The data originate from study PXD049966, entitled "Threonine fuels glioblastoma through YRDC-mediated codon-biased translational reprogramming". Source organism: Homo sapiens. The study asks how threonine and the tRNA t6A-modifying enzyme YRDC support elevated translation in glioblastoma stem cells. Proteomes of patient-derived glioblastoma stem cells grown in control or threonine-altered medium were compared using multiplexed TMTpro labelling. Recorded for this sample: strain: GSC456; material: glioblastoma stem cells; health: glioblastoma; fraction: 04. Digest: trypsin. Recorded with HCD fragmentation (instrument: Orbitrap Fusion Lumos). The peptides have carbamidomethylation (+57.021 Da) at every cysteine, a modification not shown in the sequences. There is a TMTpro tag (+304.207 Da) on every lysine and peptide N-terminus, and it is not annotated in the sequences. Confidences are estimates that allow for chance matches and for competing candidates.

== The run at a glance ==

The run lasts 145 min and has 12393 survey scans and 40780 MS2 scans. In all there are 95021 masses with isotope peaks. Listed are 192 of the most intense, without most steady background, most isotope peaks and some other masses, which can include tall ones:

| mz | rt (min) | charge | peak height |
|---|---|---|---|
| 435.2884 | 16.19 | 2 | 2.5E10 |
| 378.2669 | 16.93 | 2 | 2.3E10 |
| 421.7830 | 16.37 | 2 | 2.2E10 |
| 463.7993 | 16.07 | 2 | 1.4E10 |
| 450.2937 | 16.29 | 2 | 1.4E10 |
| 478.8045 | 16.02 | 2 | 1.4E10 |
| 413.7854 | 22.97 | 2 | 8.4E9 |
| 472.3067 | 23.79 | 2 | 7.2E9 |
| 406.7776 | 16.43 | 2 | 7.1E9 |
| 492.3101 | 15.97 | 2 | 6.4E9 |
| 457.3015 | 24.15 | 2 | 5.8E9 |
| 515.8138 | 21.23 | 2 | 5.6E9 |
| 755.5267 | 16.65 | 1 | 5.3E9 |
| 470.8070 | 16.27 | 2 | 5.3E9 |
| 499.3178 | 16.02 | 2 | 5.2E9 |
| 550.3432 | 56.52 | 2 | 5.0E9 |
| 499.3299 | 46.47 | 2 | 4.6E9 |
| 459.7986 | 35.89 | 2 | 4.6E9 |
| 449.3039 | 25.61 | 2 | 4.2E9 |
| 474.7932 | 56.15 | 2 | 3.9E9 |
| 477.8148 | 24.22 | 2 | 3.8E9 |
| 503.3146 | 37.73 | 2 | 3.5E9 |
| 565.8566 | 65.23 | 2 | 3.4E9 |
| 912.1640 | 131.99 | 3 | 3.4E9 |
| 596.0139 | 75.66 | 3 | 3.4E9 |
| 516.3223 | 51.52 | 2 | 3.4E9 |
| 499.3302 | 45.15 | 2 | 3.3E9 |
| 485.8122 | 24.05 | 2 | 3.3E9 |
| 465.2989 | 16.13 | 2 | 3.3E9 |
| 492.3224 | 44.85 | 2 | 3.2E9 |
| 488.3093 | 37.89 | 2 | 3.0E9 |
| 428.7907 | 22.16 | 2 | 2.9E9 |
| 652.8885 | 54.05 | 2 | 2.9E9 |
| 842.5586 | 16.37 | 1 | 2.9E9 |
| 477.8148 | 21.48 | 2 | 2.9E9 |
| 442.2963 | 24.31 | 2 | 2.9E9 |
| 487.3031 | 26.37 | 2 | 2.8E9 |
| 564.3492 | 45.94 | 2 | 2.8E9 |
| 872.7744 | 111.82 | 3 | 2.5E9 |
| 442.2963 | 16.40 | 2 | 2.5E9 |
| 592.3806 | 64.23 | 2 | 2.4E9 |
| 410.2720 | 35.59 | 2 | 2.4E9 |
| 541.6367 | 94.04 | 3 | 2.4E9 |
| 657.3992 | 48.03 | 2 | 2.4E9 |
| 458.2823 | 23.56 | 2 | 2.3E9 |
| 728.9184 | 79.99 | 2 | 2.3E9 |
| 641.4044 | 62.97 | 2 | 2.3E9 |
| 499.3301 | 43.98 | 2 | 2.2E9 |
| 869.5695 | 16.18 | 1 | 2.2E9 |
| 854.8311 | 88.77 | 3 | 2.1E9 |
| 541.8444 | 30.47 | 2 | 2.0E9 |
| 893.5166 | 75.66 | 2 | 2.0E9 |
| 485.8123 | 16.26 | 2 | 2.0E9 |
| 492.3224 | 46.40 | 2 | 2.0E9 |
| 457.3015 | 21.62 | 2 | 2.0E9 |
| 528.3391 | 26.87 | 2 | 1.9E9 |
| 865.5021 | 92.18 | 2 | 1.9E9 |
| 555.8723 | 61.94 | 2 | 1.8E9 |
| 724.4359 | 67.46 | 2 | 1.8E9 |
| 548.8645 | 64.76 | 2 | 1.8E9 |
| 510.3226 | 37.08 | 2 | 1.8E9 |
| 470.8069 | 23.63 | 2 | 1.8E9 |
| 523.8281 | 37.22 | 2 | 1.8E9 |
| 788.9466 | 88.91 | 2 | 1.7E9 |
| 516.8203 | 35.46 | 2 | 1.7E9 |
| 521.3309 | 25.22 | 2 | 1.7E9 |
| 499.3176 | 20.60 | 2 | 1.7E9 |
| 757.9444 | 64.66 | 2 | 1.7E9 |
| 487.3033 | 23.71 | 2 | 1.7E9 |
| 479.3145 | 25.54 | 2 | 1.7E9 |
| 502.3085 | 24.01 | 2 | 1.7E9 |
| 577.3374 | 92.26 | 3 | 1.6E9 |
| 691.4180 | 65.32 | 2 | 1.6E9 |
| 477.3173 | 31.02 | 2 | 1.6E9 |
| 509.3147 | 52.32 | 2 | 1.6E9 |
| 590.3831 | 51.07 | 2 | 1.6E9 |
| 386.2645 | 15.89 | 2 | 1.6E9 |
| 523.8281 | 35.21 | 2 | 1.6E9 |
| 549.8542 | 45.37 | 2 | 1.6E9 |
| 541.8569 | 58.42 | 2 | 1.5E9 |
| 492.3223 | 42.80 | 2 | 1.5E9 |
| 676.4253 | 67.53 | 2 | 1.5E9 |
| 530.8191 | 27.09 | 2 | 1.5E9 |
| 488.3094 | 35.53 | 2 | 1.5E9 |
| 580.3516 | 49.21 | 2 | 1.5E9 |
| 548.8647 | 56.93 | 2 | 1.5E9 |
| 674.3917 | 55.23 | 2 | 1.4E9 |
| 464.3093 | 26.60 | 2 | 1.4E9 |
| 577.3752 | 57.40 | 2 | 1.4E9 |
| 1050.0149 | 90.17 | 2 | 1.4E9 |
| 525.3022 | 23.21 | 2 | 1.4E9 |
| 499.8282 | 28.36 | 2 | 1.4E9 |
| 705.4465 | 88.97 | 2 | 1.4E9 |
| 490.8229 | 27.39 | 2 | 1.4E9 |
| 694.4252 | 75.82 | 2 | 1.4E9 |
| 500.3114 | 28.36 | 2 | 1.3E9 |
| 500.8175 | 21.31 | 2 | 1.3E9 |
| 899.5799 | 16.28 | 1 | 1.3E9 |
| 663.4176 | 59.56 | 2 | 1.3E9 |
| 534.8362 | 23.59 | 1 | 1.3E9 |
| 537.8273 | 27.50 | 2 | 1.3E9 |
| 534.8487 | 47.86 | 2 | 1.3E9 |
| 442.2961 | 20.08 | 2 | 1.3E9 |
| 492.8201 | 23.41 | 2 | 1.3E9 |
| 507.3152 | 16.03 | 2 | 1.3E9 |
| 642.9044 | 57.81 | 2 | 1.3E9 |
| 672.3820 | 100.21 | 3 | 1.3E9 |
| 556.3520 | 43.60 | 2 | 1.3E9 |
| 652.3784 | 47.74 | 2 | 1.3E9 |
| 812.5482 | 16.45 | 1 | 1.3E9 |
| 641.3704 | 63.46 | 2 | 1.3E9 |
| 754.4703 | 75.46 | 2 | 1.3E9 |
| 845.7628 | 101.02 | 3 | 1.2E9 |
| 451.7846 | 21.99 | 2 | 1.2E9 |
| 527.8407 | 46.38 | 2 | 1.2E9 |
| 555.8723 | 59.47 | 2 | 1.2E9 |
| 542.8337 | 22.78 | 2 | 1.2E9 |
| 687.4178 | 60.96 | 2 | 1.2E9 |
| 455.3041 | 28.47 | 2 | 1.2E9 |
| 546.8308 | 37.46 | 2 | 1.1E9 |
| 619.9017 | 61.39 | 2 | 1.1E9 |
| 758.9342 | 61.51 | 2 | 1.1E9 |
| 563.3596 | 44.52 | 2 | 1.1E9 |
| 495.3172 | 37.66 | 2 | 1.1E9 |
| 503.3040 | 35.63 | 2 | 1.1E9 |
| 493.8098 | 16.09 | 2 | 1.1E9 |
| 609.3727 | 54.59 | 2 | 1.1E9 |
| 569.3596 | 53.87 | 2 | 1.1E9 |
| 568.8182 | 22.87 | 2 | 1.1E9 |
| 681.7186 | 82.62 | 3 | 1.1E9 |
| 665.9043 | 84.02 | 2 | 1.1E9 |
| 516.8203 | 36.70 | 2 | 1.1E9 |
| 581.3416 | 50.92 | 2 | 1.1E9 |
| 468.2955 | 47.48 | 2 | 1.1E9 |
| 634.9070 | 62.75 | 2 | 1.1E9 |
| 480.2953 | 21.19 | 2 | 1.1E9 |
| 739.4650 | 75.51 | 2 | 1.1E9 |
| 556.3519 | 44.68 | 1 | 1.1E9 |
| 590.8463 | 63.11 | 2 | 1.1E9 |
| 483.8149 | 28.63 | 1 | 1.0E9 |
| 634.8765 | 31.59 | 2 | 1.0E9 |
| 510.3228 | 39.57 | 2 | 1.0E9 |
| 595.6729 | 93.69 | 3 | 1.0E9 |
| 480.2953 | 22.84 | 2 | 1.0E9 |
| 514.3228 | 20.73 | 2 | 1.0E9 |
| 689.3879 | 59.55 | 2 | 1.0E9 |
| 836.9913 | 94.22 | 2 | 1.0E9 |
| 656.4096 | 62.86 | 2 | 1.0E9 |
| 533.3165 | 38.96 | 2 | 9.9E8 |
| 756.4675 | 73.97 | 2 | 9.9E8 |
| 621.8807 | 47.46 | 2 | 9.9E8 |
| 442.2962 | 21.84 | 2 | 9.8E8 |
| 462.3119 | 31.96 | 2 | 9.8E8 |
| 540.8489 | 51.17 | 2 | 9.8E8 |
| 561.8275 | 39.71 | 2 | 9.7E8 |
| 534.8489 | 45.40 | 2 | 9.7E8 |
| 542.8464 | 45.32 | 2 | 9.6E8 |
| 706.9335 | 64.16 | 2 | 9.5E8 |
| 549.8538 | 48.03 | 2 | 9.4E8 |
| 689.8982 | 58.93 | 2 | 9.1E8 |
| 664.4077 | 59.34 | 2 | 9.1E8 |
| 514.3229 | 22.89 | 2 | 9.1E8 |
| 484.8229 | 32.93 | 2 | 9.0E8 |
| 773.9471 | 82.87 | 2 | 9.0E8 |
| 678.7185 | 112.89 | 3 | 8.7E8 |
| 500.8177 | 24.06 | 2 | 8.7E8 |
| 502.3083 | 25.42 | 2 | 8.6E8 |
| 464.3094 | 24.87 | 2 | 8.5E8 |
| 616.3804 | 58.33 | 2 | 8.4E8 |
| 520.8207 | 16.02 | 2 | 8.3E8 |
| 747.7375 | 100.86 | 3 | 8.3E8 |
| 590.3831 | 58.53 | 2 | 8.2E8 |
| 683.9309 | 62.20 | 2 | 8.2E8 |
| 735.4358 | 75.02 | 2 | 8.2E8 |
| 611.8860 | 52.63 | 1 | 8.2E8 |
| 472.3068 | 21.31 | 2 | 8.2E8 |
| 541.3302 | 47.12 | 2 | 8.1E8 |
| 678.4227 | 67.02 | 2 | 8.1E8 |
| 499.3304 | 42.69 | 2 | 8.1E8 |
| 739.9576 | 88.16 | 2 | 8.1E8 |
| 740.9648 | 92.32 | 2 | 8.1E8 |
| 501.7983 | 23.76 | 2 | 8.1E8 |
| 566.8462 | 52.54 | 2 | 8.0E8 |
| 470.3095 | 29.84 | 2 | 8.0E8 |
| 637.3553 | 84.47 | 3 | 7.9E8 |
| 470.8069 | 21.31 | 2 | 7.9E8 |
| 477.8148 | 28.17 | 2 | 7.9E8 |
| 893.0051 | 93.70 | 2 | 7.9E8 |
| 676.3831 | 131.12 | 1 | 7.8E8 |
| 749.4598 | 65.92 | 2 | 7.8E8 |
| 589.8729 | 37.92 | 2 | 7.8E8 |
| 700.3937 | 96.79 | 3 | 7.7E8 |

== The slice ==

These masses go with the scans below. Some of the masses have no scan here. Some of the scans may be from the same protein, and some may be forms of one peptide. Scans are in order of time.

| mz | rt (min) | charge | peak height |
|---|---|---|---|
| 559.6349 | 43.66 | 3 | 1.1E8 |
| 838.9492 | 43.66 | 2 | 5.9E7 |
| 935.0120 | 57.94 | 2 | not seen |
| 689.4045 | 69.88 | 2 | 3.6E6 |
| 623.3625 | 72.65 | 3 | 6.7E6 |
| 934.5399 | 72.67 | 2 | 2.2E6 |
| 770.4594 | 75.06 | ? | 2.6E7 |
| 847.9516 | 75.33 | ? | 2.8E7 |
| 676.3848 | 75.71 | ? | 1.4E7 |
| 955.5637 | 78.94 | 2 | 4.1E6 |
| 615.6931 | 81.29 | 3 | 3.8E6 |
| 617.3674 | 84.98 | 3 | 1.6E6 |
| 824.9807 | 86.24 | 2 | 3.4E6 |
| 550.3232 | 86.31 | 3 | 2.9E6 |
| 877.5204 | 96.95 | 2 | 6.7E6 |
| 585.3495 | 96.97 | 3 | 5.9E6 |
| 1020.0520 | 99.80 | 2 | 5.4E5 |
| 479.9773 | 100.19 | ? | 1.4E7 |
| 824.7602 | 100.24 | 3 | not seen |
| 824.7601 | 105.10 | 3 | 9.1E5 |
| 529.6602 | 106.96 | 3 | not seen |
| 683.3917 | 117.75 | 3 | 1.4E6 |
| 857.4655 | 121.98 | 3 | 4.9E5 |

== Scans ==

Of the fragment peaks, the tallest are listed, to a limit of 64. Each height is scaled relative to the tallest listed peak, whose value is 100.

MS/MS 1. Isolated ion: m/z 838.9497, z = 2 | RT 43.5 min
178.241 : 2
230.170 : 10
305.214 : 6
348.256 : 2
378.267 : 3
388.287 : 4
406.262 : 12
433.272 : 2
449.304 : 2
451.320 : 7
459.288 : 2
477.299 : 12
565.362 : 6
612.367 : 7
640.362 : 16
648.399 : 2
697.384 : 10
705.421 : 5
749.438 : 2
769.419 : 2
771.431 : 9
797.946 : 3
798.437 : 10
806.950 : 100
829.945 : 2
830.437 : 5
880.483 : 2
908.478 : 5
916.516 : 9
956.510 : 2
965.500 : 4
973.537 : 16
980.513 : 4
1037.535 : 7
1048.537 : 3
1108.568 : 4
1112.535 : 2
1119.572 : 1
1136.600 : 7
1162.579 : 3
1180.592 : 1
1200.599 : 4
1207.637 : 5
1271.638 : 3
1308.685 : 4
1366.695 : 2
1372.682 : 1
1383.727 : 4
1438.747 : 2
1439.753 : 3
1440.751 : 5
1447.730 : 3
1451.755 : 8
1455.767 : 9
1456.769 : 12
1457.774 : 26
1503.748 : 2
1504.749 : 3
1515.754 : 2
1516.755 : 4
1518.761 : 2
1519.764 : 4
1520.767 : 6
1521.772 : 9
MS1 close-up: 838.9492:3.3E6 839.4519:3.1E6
Best candidate: TAYGPNGM[Oxidation]NK
P(correct): 0.99
Source protein: T-complex protein 1 subunit theta (CCT8, P50990)
Peak identities:
305.214	intact tag
378.267	a1
406.262	b1
449.304	a2
451.320	y1
459.288	b2-18
477.299	b2
565.362	y2
612.367	a3
640.362	b3
648.399	y3-64
697.384	b4
705.421	y4-64
769.419	y4
806.950	parent-64^2+
829.945	parent-18^2+
830.437	parent-17^2+
880.483	a6
908.478	b6
916.516	y6-64
965.500	b7
973.537	y7-64
980.513	y6
1037.535	y7
1048.537	b8-64
1112.535	b8
1136.600	y8-64
1162.579	b9-64
1200.599	y8
1207.637	y9-64
1271.638	y9

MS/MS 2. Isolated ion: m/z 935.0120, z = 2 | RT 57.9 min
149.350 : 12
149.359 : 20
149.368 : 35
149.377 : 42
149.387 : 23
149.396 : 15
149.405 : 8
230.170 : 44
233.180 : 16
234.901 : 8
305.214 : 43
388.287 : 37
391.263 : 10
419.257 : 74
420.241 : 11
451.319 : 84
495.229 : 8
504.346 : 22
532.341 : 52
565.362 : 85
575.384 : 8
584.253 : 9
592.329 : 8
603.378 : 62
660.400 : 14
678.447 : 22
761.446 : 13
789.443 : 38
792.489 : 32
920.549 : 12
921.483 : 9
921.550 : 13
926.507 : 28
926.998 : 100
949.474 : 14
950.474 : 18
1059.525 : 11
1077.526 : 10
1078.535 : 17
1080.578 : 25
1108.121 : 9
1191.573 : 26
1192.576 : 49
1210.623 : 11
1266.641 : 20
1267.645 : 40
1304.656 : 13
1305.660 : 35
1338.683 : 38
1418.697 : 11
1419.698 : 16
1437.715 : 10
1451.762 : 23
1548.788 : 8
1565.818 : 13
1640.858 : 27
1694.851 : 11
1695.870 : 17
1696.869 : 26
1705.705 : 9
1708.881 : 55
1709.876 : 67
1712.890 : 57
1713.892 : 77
Best candidate: NLAGECQNINK
P(correct): 0.99
Source protein: Nesprin-2 (SYNE2, Q8WXH0)
Peak identities:
305.214	intact tag
391.263	a1
419.257	b1
451.319	y1
504.346	a2
532.341	b2
565.362	y2
575.384	a3
603.378	b3
660.400	b4
678.447	y3
761.446	a5
789.443	b5
792.489	y4
920.549	y5
921.483	a6
921.550	y5 isotope
949.474	b6
1059.525	b7-18
1077.526	b7
1080.578	y6
1191.573	b8
1266.641	y8
1304.656	b9
1418.697	b10
1419.698	b10 isotope

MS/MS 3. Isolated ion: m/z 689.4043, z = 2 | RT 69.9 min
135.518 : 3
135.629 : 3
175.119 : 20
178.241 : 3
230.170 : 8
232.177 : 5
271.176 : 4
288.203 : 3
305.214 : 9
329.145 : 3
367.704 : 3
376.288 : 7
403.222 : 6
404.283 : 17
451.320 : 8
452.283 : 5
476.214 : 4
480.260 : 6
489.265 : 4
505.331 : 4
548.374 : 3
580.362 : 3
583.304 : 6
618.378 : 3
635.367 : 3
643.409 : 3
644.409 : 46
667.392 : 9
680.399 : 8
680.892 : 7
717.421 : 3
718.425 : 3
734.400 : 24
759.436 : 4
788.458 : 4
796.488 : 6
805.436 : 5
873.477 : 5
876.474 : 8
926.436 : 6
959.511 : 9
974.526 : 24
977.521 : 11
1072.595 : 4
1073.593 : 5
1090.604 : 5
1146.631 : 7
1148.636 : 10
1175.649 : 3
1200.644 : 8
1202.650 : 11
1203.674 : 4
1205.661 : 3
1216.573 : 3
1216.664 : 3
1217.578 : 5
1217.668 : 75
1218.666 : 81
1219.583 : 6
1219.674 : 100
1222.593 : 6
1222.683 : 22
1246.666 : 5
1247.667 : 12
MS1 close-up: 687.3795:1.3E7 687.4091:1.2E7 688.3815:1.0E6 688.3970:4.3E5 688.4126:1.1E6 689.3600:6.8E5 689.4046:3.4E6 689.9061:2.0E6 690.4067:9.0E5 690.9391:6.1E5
Best candidate: VTNDAATILR
P(correct): 0.99
Source protein: T-complex protein 1 subunit theta (CCT8, P50990)
Peak identities:
175.119	y1
271.176	y2-17
288.203	y2
305.214	intact tag
376.288	a1
404.283	b1
505.331	b2
644.409	y6
680.399	parent-18^2+
680.892	parent-17^2+
734.400	b4
759.436	y7
805.436	b5
873.477	y8
876.474	b6
959.511	b7-18
974.526	y9
977.521	b7
1072.595	b8-18
1073.593	b8-18 isotope
1090.604	b8

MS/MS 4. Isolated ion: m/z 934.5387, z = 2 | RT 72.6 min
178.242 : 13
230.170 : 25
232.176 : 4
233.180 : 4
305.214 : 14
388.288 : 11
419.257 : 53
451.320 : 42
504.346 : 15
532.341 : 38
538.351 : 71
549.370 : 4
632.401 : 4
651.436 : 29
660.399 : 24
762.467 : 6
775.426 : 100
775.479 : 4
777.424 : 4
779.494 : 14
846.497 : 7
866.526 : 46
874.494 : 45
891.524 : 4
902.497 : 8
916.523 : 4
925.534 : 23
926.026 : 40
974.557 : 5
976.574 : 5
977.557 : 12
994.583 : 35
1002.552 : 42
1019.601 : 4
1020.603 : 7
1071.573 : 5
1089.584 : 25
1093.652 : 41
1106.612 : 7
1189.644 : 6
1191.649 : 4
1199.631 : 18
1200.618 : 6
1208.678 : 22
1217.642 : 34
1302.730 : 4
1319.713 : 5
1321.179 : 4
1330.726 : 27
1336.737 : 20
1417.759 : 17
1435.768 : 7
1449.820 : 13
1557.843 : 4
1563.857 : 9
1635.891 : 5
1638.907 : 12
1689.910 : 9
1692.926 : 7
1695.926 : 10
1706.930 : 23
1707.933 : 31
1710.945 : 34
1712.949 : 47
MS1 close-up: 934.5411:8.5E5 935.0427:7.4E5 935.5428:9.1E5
Best candidate: NIQDVQSQISK
P(correct): 0.99
Source protein: Nesprin-2 (SYNE2, Q8WXH0)
Peak identities:
305.214	intact tag
419.257	b1
451.320	y1
504.346	a2
532.341	b2
538.351	y2
632.401	a3
651.436	y3
660.399	b3
762.467	y4-17
775.426	b4
779.494	y4
846.497	a5
866.526	y5
874.494	b5
925.534	parent-18^2+
926.026	parent-17^2+
974.557	a6
976.574	y6-18
977.557	y6-17
994.583	y6
1002.552	b6
1071.573	b7-18
1089.584	b7
1093.652	y7
1189.644	a8
1191.649	y8-17
1199.631	b8-18
1200.618	b8-17
1208.678	y8
1217.642	b8
1302.730	a9
1319.713	y9-17
1330.726	b9
1336.737	y9
1417.759	b10
1449.820	y10

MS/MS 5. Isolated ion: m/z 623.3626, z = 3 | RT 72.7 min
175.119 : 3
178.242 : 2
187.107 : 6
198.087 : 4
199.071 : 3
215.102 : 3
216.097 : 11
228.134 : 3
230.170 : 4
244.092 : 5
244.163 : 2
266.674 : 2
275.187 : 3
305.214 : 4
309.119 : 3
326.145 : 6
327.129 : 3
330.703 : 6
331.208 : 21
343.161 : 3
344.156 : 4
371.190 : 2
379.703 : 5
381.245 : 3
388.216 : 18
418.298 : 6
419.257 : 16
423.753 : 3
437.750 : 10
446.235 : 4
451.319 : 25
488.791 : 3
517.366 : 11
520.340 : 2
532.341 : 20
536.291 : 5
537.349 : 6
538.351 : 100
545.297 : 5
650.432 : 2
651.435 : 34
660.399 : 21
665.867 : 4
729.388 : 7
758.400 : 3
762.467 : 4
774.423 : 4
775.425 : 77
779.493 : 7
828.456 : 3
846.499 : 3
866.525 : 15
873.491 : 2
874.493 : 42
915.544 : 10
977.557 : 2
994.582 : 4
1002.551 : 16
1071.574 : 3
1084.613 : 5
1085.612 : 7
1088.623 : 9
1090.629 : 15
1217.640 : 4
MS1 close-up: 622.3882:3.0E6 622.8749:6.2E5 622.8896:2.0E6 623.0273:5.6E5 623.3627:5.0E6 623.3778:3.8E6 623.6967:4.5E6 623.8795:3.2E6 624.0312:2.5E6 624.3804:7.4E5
The same neutral mass as scan 4, at another charge and at about the same time. Shared peaks include scan 4's b6, b8, y1, y2, y3, y4, y5 and y6.
Best candidate: NIQDVQSQISK
P(correct): 0.99
Source protein: Nesprin-2 (SYNE2, Q8WXH0)
Peak identities:
187.107	DV-28 internal
198.087	QS-18 internal
215.102	DV internal
216.097	QS internal
228.134	VQ internal
244.092	QD internal
305.214	intact tag
326.145	QSQ-18 internal
343.161	QDV internal
344.156	QSQ internal
381.245	y4-18^2+
419.257	b1
451.319	y1
488.791	y6-18^2+
520.340	y2-18
532.341	b2
538.351	y2
651.435	y3
660.399	b3
758.400	b4-17
762.467	y4-17
775.425	b4
779.493	y4
846.499	a5
866.525	y5
874.493	b5
977.557	y6-17
994.582	y6
1002.551	b6
1071.574	b7-18
1217.640	b8

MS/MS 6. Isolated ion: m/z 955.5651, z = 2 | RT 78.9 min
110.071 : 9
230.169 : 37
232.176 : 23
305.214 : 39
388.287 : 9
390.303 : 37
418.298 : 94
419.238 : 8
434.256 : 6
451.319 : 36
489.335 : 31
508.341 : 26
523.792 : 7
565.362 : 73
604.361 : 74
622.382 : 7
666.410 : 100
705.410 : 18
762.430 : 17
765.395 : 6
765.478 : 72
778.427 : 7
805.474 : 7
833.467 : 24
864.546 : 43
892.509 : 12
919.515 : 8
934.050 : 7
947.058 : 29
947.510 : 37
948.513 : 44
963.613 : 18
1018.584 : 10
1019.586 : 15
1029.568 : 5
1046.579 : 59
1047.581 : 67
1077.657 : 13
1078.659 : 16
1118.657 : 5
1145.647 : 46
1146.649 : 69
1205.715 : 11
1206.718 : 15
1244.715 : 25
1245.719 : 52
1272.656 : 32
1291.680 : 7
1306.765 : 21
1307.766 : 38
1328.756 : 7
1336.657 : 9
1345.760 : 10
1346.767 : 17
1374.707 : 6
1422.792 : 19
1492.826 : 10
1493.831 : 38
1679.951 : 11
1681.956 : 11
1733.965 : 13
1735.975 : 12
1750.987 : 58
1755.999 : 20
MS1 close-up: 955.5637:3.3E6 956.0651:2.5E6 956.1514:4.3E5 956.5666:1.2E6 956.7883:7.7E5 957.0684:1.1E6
Best candidate: IADTGANVVVTGGK
P(correct): 0.99
Source protein: T-complex protein 1 subunit theta (CCT8, P50990)
Peak identities:
305.214	intact tag
390.303	a1
418.298	b1
451.319	y1
489.335	b2
508.341	y2
565.362	y3
604.361	b3
666.410	y4
705.410	b4
762.430	b5
765.478	y5
805.474	a6
833.467	b6
864.546	y6
919.515	a7
947.510	b7
948.513	b7 isotope
963.613	y7
1018.584	a8
1046.579	b8
1047.581	b8 isotope
1077.657	y8
1078.659	y8 isotope
1145.647	b9
1205.715	y10
1206.718	y10 isotope
1244.715	b10
1306.765	y11
1345.760	b11
1346.767	b11 isotope
1492.826	y13

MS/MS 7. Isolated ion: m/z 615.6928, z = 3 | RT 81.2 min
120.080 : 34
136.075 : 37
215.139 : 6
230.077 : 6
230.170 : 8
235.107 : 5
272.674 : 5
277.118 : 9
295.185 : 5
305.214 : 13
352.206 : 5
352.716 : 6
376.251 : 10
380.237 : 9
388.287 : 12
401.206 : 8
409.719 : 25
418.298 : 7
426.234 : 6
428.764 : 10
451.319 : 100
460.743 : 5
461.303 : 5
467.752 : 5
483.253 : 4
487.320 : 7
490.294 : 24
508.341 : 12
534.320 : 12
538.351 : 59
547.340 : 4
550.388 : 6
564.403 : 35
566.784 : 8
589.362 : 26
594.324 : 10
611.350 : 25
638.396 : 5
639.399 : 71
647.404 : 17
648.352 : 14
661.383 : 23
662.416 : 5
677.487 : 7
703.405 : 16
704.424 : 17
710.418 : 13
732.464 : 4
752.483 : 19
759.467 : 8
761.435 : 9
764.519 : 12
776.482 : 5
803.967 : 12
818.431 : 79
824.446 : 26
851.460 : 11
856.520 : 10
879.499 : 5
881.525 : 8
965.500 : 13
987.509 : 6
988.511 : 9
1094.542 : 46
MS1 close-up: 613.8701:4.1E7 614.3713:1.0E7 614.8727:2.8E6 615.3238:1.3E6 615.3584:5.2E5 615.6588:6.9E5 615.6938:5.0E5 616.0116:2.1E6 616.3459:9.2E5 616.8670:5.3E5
Best candidate: TQIGM[Oxidation]TESLLK
P(correct): 0.99
Source protein: Nesprin-2 (SYNE2, Q8WXH0)
Peak identities:
305.214	intact tag
451.319	y1
534.320	b2
564.403	y2
647.404	b3
677.487	y3
704.424	b4
764.519	y4
851.460	b5

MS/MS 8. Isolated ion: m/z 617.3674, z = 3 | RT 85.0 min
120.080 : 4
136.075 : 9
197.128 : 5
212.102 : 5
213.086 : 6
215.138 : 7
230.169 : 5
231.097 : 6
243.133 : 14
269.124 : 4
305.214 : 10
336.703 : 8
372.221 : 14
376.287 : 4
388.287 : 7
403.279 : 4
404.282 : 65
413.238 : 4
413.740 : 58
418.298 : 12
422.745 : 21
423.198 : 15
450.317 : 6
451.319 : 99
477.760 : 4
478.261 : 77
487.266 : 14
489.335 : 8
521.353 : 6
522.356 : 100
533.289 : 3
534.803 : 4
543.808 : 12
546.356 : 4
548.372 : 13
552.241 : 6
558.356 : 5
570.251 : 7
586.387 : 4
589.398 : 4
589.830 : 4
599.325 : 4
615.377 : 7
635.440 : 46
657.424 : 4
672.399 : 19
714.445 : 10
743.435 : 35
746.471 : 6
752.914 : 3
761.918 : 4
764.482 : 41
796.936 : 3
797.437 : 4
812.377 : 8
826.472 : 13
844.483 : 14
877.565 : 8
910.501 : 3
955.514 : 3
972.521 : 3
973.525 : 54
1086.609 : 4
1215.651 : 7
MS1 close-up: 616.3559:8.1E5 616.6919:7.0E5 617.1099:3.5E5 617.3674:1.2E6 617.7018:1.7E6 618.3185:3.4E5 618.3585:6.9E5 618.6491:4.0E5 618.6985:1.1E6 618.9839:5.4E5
Best candidate: VPGGGATEIELAK
P(correct): 0.99
Source protein: T-complex protein 1 subunit theta (CCT8, P50990)
Peak identities:
212.102	PGG internal
213.086	TE-18 internal
215.138	EI-28 internal
231.097	TE internal
243.133	EI internal
269.124	PGGG internal
305.214	intact tag
376.287	a1
404.282	b1
451.319	y1
522.356	y2
558.356	b3
615.377	b4
635.440	y3
672.399	b5
743.435	b6
746.471	y4-18
764.482	y4
826.472	b7-18
844.483	b7
877.565	y5
955.514	b8-18
973.525	b8
1086.609	b9
1215.651	b10

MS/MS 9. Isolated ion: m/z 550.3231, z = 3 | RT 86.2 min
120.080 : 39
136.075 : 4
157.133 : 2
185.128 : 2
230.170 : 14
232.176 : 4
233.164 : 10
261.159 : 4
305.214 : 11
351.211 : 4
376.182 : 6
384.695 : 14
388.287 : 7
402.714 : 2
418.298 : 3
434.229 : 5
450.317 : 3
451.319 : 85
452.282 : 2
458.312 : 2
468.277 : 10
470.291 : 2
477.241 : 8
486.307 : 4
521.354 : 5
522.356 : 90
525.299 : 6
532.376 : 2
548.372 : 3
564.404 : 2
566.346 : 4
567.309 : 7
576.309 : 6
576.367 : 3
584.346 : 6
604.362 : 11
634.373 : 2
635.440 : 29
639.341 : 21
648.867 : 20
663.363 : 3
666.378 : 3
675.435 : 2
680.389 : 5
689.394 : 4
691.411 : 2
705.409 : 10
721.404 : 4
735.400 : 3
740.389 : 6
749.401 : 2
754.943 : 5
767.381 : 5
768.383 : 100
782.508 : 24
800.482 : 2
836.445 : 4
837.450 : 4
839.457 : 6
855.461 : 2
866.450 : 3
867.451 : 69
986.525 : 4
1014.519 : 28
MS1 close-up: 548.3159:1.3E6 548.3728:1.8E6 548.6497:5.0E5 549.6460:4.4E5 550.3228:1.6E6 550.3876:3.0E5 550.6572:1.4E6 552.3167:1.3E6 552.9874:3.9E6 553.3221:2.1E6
Best candidate: YGNEVFLAK
P(correct): 0.99
Source protein: T-complex protein 1 subunit theta (CCT8, P50990)
Peak identities:
120.080	imm. F
136.075	imm. Y
157.133	LA-28 internal
185.128	LA internal
233.164	FL-28 internal
261.159	FL internal
305.214	intact tag
451.319	y1
468.277	b1
522.356	y2
525.299	b2
635.440	y3
639.341	b3
740.389	a4
768.383	b4
782.508	y4
839.457	a5
867.451	b5
986.525	a6
1014.519	b6

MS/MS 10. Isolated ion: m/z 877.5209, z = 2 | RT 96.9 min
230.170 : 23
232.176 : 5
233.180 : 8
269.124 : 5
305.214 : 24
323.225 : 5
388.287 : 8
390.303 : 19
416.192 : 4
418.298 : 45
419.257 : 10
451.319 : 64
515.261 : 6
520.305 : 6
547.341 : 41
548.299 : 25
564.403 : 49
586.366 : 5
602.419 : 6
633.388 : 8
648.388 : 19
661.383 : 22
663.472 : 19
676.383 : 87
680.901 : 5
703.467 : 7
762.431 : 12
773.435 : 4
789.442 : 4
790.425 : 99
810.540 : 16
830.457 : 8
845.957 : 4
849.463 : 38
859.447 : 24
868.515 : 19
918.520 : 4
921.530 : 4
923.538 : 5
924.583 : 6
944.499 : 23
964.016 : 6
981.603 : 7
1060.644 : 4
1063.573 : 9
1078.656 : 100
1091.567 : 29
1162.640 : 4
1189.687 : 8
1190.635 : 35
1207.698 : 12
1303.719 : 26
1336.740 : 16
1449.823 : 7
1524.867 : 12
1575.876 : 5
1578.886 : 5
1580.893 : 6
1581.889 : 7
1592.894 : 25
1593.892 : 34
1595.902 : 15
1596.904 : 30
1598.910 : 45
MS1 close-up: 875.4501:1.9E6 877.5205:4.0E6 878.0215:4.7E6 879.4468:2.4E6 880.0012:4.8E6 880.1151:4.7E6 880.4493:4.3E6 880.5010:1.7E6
Best candidate: LEEPGNFVLK
P(correct): 0.99
Source protein: Nesprin-2 (SYNE2, Q8WXH0)
Peak identities:
269.124	PGN internal
305.214	intact tag
390.303	a1
416.192	PGNF internal
418.298	b1
451.319	y1
515.261	PGNFV internal
547.341	b2
564.403	y2
648.388	a3
663.472	y3
676.383	b3
773.435	b4
810.540	y4
830.457	b5
868.515	parent-18^2+
924.583	y5
944.499	b6
981.603	y6
1063.573	a7
1078.656	y7
1091.567	b7
1162.640	a8
1189.687	y8-18
1190.635	b8
1207.698	y8
1303.719	b9
1336.740	y9

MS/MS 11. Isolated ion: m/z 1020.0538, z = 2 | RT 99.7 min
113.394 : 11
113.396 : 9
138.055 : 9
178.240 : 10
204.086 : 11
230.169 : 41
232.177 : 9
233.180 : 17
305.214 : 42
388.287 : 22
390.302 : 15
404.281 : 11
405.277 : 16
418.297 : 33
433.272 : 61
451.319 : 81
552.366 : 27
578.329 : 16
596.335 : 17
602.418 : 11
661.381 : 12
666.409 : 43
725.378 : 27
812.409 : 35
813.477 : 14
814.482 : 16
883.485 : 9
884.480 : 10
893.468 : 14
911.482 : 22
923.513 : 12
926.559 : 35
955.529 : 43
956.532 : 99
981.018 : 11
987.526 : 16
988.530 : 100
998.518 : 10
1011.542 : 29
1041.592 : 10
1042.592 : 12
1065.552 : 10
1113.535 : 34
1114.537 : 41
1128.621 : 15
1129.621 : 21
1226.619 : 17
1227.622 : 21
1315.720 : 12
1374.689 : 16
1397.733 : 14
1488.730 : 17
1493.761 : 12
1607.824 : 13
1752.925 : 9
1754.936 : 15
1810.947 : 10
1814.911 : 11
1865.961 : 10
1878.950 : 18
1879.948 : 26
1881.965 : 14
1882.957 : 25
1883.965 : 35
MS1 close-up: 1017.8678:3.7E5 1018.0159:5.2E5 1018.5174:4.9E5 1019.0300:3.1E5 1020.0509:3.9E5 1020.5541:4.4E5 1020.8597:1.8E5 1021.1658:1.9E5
Best candidate: QYESVSDLFNTK
P(correct): 0.99
Source protein: Nesprin-2 (SYNE2, Q8WXH0)
Peak identities:
305.214	intact tag
405.277	a1
433.272	b1
451.319	y1
552.366	y2
578.329	b2-18
596.335	b2
666.409	y3
725.378	b3
812.409	b4
813.477	y4
883.485	a5
893.468	b5-18
911.482	b5
926.559	y5
998.518	b6
1011.542	parent-17^2+
1041.592	y6
1042.592	y6 isotope
1113.535	b7
1114.537	b7 isotope
1128.621	y7
1129.621	y7 isotope
1226.619	b8
1227.622	b8 isotope

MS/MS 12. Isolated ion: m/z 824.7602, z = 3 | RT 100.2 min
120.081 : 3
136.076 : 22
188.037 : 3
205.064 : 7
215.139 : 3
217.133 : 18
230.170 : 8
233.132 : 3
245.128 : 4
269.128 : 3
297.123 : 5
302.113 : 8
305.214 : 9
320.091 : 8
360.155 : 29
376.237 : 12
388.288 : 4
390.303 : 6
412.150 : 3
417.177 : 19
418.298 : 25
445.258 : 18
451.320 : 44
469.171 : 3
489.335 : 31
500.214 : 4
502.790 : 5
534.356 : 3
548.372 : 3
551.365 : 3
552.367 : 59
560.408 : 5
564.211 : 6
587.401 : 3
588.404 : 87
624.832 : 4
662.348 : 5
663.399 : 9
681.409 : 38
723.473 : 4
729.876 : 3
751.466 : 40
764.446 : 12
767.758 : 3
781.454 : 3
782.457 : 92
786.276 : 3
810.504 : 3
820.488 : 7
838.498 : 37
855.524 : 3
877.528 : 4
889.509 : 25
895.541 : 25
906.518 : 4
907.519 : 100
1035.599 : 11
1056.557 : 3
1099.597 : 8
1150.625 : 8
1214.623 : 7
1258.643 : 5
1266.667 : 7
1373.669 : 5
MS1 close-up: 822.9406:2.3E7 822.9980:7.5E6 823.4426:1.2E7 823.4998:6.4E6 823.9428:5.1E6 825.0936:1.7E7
Best candidate: IAVYSCP[Oxidation]FDGM[Oxidation]ITETK
P(correct): 0.75
Not ruled out: none of these (prob. 0.25)
Source protein: T-complex protein 1 subunit theta (CCT8, P50990), if the peptide is right
Peak identities:
120.081	imm. F
136.076	imm. Y
205.064	GM[Oxidation] internal
215.139	IT internal
305.214	intact tag
320.091	DGM[Oxidation] internal
390.303	a1
418.298	b1
451.320	y1
489.335	b2
534.356	y2-18
552.367	y2
560.408	a3
588.404	b3
663.399	y3-18
681.409	y3
723.473	a4
751.466	b4
764.446	y4-18
782.457	y4
810.504	a5
820.488	b5-18
838.498	b5
877.528	y5-18
895.541	y5
1035.599	y7-64
1099.597	y7
1150.625	y8-64
1214.623	y8
1258.643	b8
1373.669	b9

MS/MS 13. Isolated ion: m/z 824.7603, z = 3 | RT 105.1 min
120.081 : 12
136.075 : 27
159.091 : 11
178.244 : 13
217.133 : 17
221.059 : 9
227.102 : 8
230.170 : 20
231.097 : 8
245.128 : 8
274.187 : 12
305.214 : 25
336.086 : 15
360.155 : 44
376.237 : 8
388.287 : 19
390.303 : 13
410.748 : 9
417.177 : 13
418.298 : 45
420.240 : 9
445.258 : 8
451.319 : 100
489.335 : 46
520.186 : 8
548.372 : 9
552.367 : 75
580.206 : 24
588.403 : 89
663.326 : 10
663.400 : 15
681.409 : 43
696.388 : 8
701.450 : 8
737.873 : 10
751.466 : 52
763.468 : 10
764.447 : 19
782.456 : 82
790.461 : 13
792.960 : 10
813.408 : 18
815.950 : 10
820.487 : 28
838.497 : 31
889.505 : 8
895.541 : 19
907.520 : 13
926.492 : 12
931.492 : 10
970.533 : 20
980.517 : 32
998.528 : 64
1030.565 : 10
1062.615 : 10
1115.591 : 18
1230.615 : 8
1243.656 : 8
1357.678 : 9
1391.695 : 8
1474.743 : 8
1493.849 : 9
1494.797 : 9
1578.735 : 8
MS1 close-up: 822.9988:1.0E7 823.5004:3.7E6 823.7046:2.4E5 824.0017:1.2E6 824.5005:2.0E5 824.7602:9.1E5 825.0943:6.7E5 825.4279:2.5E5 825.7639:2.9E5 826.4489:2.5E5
Best candidate: IAVYSCPFDGM[Dioxidation]ITETK
P(correct): 0.85
Not ruled out: none of these (prob. 0.15)
Source protein: T-complex protein 1 subunit theta (CCT8, P50990)
Peak identities:
120.081	imm. F
136.075	imm. Y
217.133	PF-28 internal
221.059	GM[Dioxidation] internal
231.097	TE internal
245.128	PF internal
305.214	intact tag
336.086	DGM[Dioxidation] internal
360.155	PFD internal
390.303	a1
417.177	PFDG internal
418.298	b1
451.319	y1
489.335	b2
520.186	CPFD internal
552.367	y2
580.206	PFDGM[Dioxidation] internal
588.403	b3
663.400	y3-18
681.409	y3
737.873	y10^2+
751.466	b4
764.447	y4-18
782.456	y4
820.487	b5-18
838.497	b5
895.541	y5
970.533	a6
980.517	b6-18
998.528	b6
1115.591	y7
1230.615	y8
1357.678	b9
1474.743	y10

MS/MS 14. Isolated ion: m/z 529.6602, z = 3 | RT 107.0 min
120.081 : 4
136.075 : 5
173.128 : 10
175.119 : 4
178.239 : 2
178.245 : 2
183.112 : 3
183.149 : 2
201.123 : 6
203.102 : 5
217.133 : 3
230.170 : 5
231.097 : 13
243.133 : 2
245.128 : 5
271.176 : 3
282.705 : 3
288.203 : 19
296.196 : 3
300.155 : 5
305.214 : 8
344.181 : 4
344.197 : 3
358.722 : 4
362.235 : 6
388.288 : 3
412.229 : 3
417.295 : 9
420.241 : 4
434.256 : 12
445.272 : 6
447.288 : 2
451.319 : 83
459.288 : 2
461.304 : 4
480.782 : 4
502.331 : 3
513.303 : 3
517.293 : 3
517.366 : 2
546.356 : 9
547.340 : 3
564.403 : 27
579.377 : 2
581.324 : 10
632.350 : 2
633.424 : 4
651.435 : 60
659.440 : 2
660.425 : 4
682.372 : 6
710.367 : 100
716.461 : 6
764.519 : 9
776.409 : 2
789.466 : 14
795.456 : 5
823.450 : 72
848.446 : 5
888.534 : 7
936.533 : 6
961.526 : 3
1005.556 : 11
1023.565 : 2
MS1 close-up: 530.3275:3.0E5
Best candidate: EFEIISLK
P(correct): 0.99
Source protein: Nesprin-2 (SYNE2, Q8WXH0)
Peak identities:
120.081	imm. F
173.128	IS-28 internal
183.112	IS-18 internal
201.123	IS internal
243.133	EI internal
282.705	y2^2+
305.214	intact tag
434.256	b1
451.319	y1
564.403	y2
581.324	b2
633.424	y3-18
651.435	y3
682.372	a3
710.367	b3
764.519	y4
795.456	a4
823.450	b4
936.533	b5
1005.556	b6-18
1023.565	b6

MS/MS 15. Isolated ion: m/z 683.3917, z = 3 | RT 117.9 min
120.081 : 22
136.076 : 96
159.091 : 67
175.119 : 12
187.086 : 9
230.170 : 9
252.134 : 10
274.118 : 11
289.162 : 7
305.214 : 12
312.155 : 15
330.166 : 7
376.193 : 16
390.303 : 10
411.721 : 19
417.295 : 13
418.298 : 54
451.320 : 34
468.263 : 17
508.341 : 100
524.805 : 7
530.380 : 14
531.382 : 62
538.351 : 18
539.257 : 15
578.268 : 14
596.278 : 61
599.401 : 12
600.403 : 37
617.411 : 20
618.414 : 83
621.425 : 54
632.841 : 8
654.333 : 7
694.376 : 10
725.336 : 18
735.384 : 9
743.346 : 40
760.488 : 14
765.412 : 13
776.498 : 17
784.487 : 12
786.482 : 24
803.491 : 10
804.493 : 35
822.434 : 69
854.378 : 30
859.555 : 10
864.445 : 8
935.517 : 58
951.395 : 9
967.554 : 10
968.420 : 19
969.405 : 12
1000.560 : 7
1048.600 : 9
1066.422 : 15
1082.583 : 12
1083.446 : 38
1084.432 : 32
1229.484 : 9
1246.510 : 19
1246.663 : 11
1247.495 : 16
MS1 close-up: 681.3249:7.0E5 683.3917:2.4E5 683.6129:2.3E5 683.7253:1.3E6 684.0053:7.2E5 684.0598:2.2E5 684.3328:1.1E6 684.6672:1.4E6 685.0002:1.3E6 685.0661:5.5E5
Best candidate: M[Oxidation]LEAGILDTYLGK
P(correct): 0.98
Source protein: T-complex protein 1 subunit theta (CCT8, P50990)
Peak identities:
136.076	imm. Y
305.214	intact tag
312.155	LDT-18 internal
330.166	LDT internal
451.320	y1
508.341	y2
621.425	y3
694.376	b3
765.412	b4
784.487	y4
822.434	b5
935.517	b6
1000.560	y6
1048.600	b7
1246.663	b9-18

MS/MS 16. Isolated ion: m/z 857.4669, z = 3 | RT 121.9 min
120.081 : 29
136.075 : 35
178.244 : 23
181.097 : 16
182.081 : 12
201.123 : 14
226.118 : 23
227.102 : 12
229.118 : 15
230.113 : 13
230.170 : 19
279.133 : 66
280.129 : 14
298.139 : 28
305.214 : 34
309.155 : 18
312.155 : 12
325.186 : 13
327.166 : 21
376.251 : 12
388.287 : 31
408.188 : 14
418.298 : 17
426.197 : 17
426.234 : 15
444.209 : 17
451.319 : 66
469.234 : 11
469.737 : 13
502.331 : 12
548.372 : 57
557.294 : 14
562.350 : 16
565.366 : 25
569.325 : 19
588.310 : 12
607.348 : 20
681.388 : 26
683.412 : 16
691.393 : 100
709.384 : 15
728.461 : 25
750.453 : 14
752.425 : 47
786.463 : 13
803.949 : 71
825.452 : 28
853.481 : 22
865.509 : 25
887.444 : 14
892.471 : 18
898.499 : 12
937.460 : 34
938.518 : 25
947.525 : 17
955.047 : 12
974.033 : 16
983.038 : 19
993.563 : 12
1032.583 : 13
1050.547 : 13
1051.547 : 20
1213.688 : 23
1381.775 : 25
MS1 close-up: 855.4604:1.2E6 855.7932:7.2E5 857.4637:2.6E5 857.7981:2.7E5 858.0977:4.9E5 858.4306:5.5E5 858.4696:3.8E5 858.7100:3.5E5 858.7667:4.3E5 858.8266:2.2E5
Best candidate: no reliable match

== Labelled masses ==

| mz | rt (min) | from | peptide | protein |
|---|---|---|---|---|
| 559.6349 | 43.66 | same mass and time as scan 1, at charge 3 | TAYGPNGM[Oxidation]NK | CCT8 |
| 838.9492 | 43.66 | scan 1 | TAYGPNGM[Oxidation]NK | CCT8 |
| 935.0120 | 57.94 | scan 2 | NLAGECQNINK | SYNE2 |
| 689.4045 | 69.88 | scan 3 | VTNDAATILR | CCT8 |
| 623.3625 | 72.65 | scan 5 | NIQDVQSQISK | SYNE2 |
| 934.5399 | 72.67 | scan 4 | NIQDVQSQISK | SYNE2 |
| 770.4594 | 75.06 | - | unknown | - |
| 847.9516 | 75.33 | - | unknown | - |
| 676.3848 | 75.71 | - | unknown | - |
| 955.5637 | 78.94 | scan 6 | IADTGANVVVTGGK | CCT8 |
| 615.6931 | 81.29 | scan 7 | TQIGM[Oxidation]TESLLK | SYNE2 |
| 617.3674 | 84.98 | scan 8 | VPGGGATEIELAK | CCT8 |
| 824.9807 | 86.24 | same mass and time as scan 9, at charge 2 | YGNEVFLAK | CCT8 |
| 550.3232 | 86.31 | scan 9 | YGNEVFLAK | CCT8 |
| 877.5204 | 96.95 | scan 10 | LEEPGNFVLK | SYNE2 |
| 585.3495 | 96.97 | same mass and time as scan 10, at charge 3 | LEEPGNFVLK | SYNE2 |
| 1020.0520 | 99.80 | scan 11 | QYESVSDLFNTK | SYNE2 |
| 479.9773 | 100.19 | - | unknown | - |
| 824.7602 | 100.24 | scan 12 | IAVYSCP[Oxidation]FDGM[Oxidation]ITETK (uncertain) | CCT8, if the peptide is right |
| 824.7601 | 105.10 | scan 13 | IAVYSCPFDGM[Dioxidation]ITETK | CCT8 |
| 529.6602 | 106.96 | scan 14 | EFEIISLK | SYNE2 |
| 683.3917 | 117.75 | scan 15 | M[Oxidation]LEAGILDTYLGK | CCT8 |
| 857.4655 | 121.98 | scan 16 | unknown | - |

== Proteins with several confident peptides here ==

- Scans 1, 3, 6, 8, 9, 13 and 15: 7 peptides of T-complex protein 1 subunit theta (CCT8, P50990). These scans cover residues 45-54, 65-74, 173-181, 239-254, 283-296, 409-421 and 492-504 of its 548 residues. Scan 12 may belong here too.
- Scans 2, 4, 5, 7, 10, 11 and 14: 6 peptides of Nesprin-2 (SYNE2, Q8WXH0). These scans cover residues 548-558, 1172-1179, 1278-1287, 1442-1452, 1759-1769 and 1817-1828 of its 6885 residues.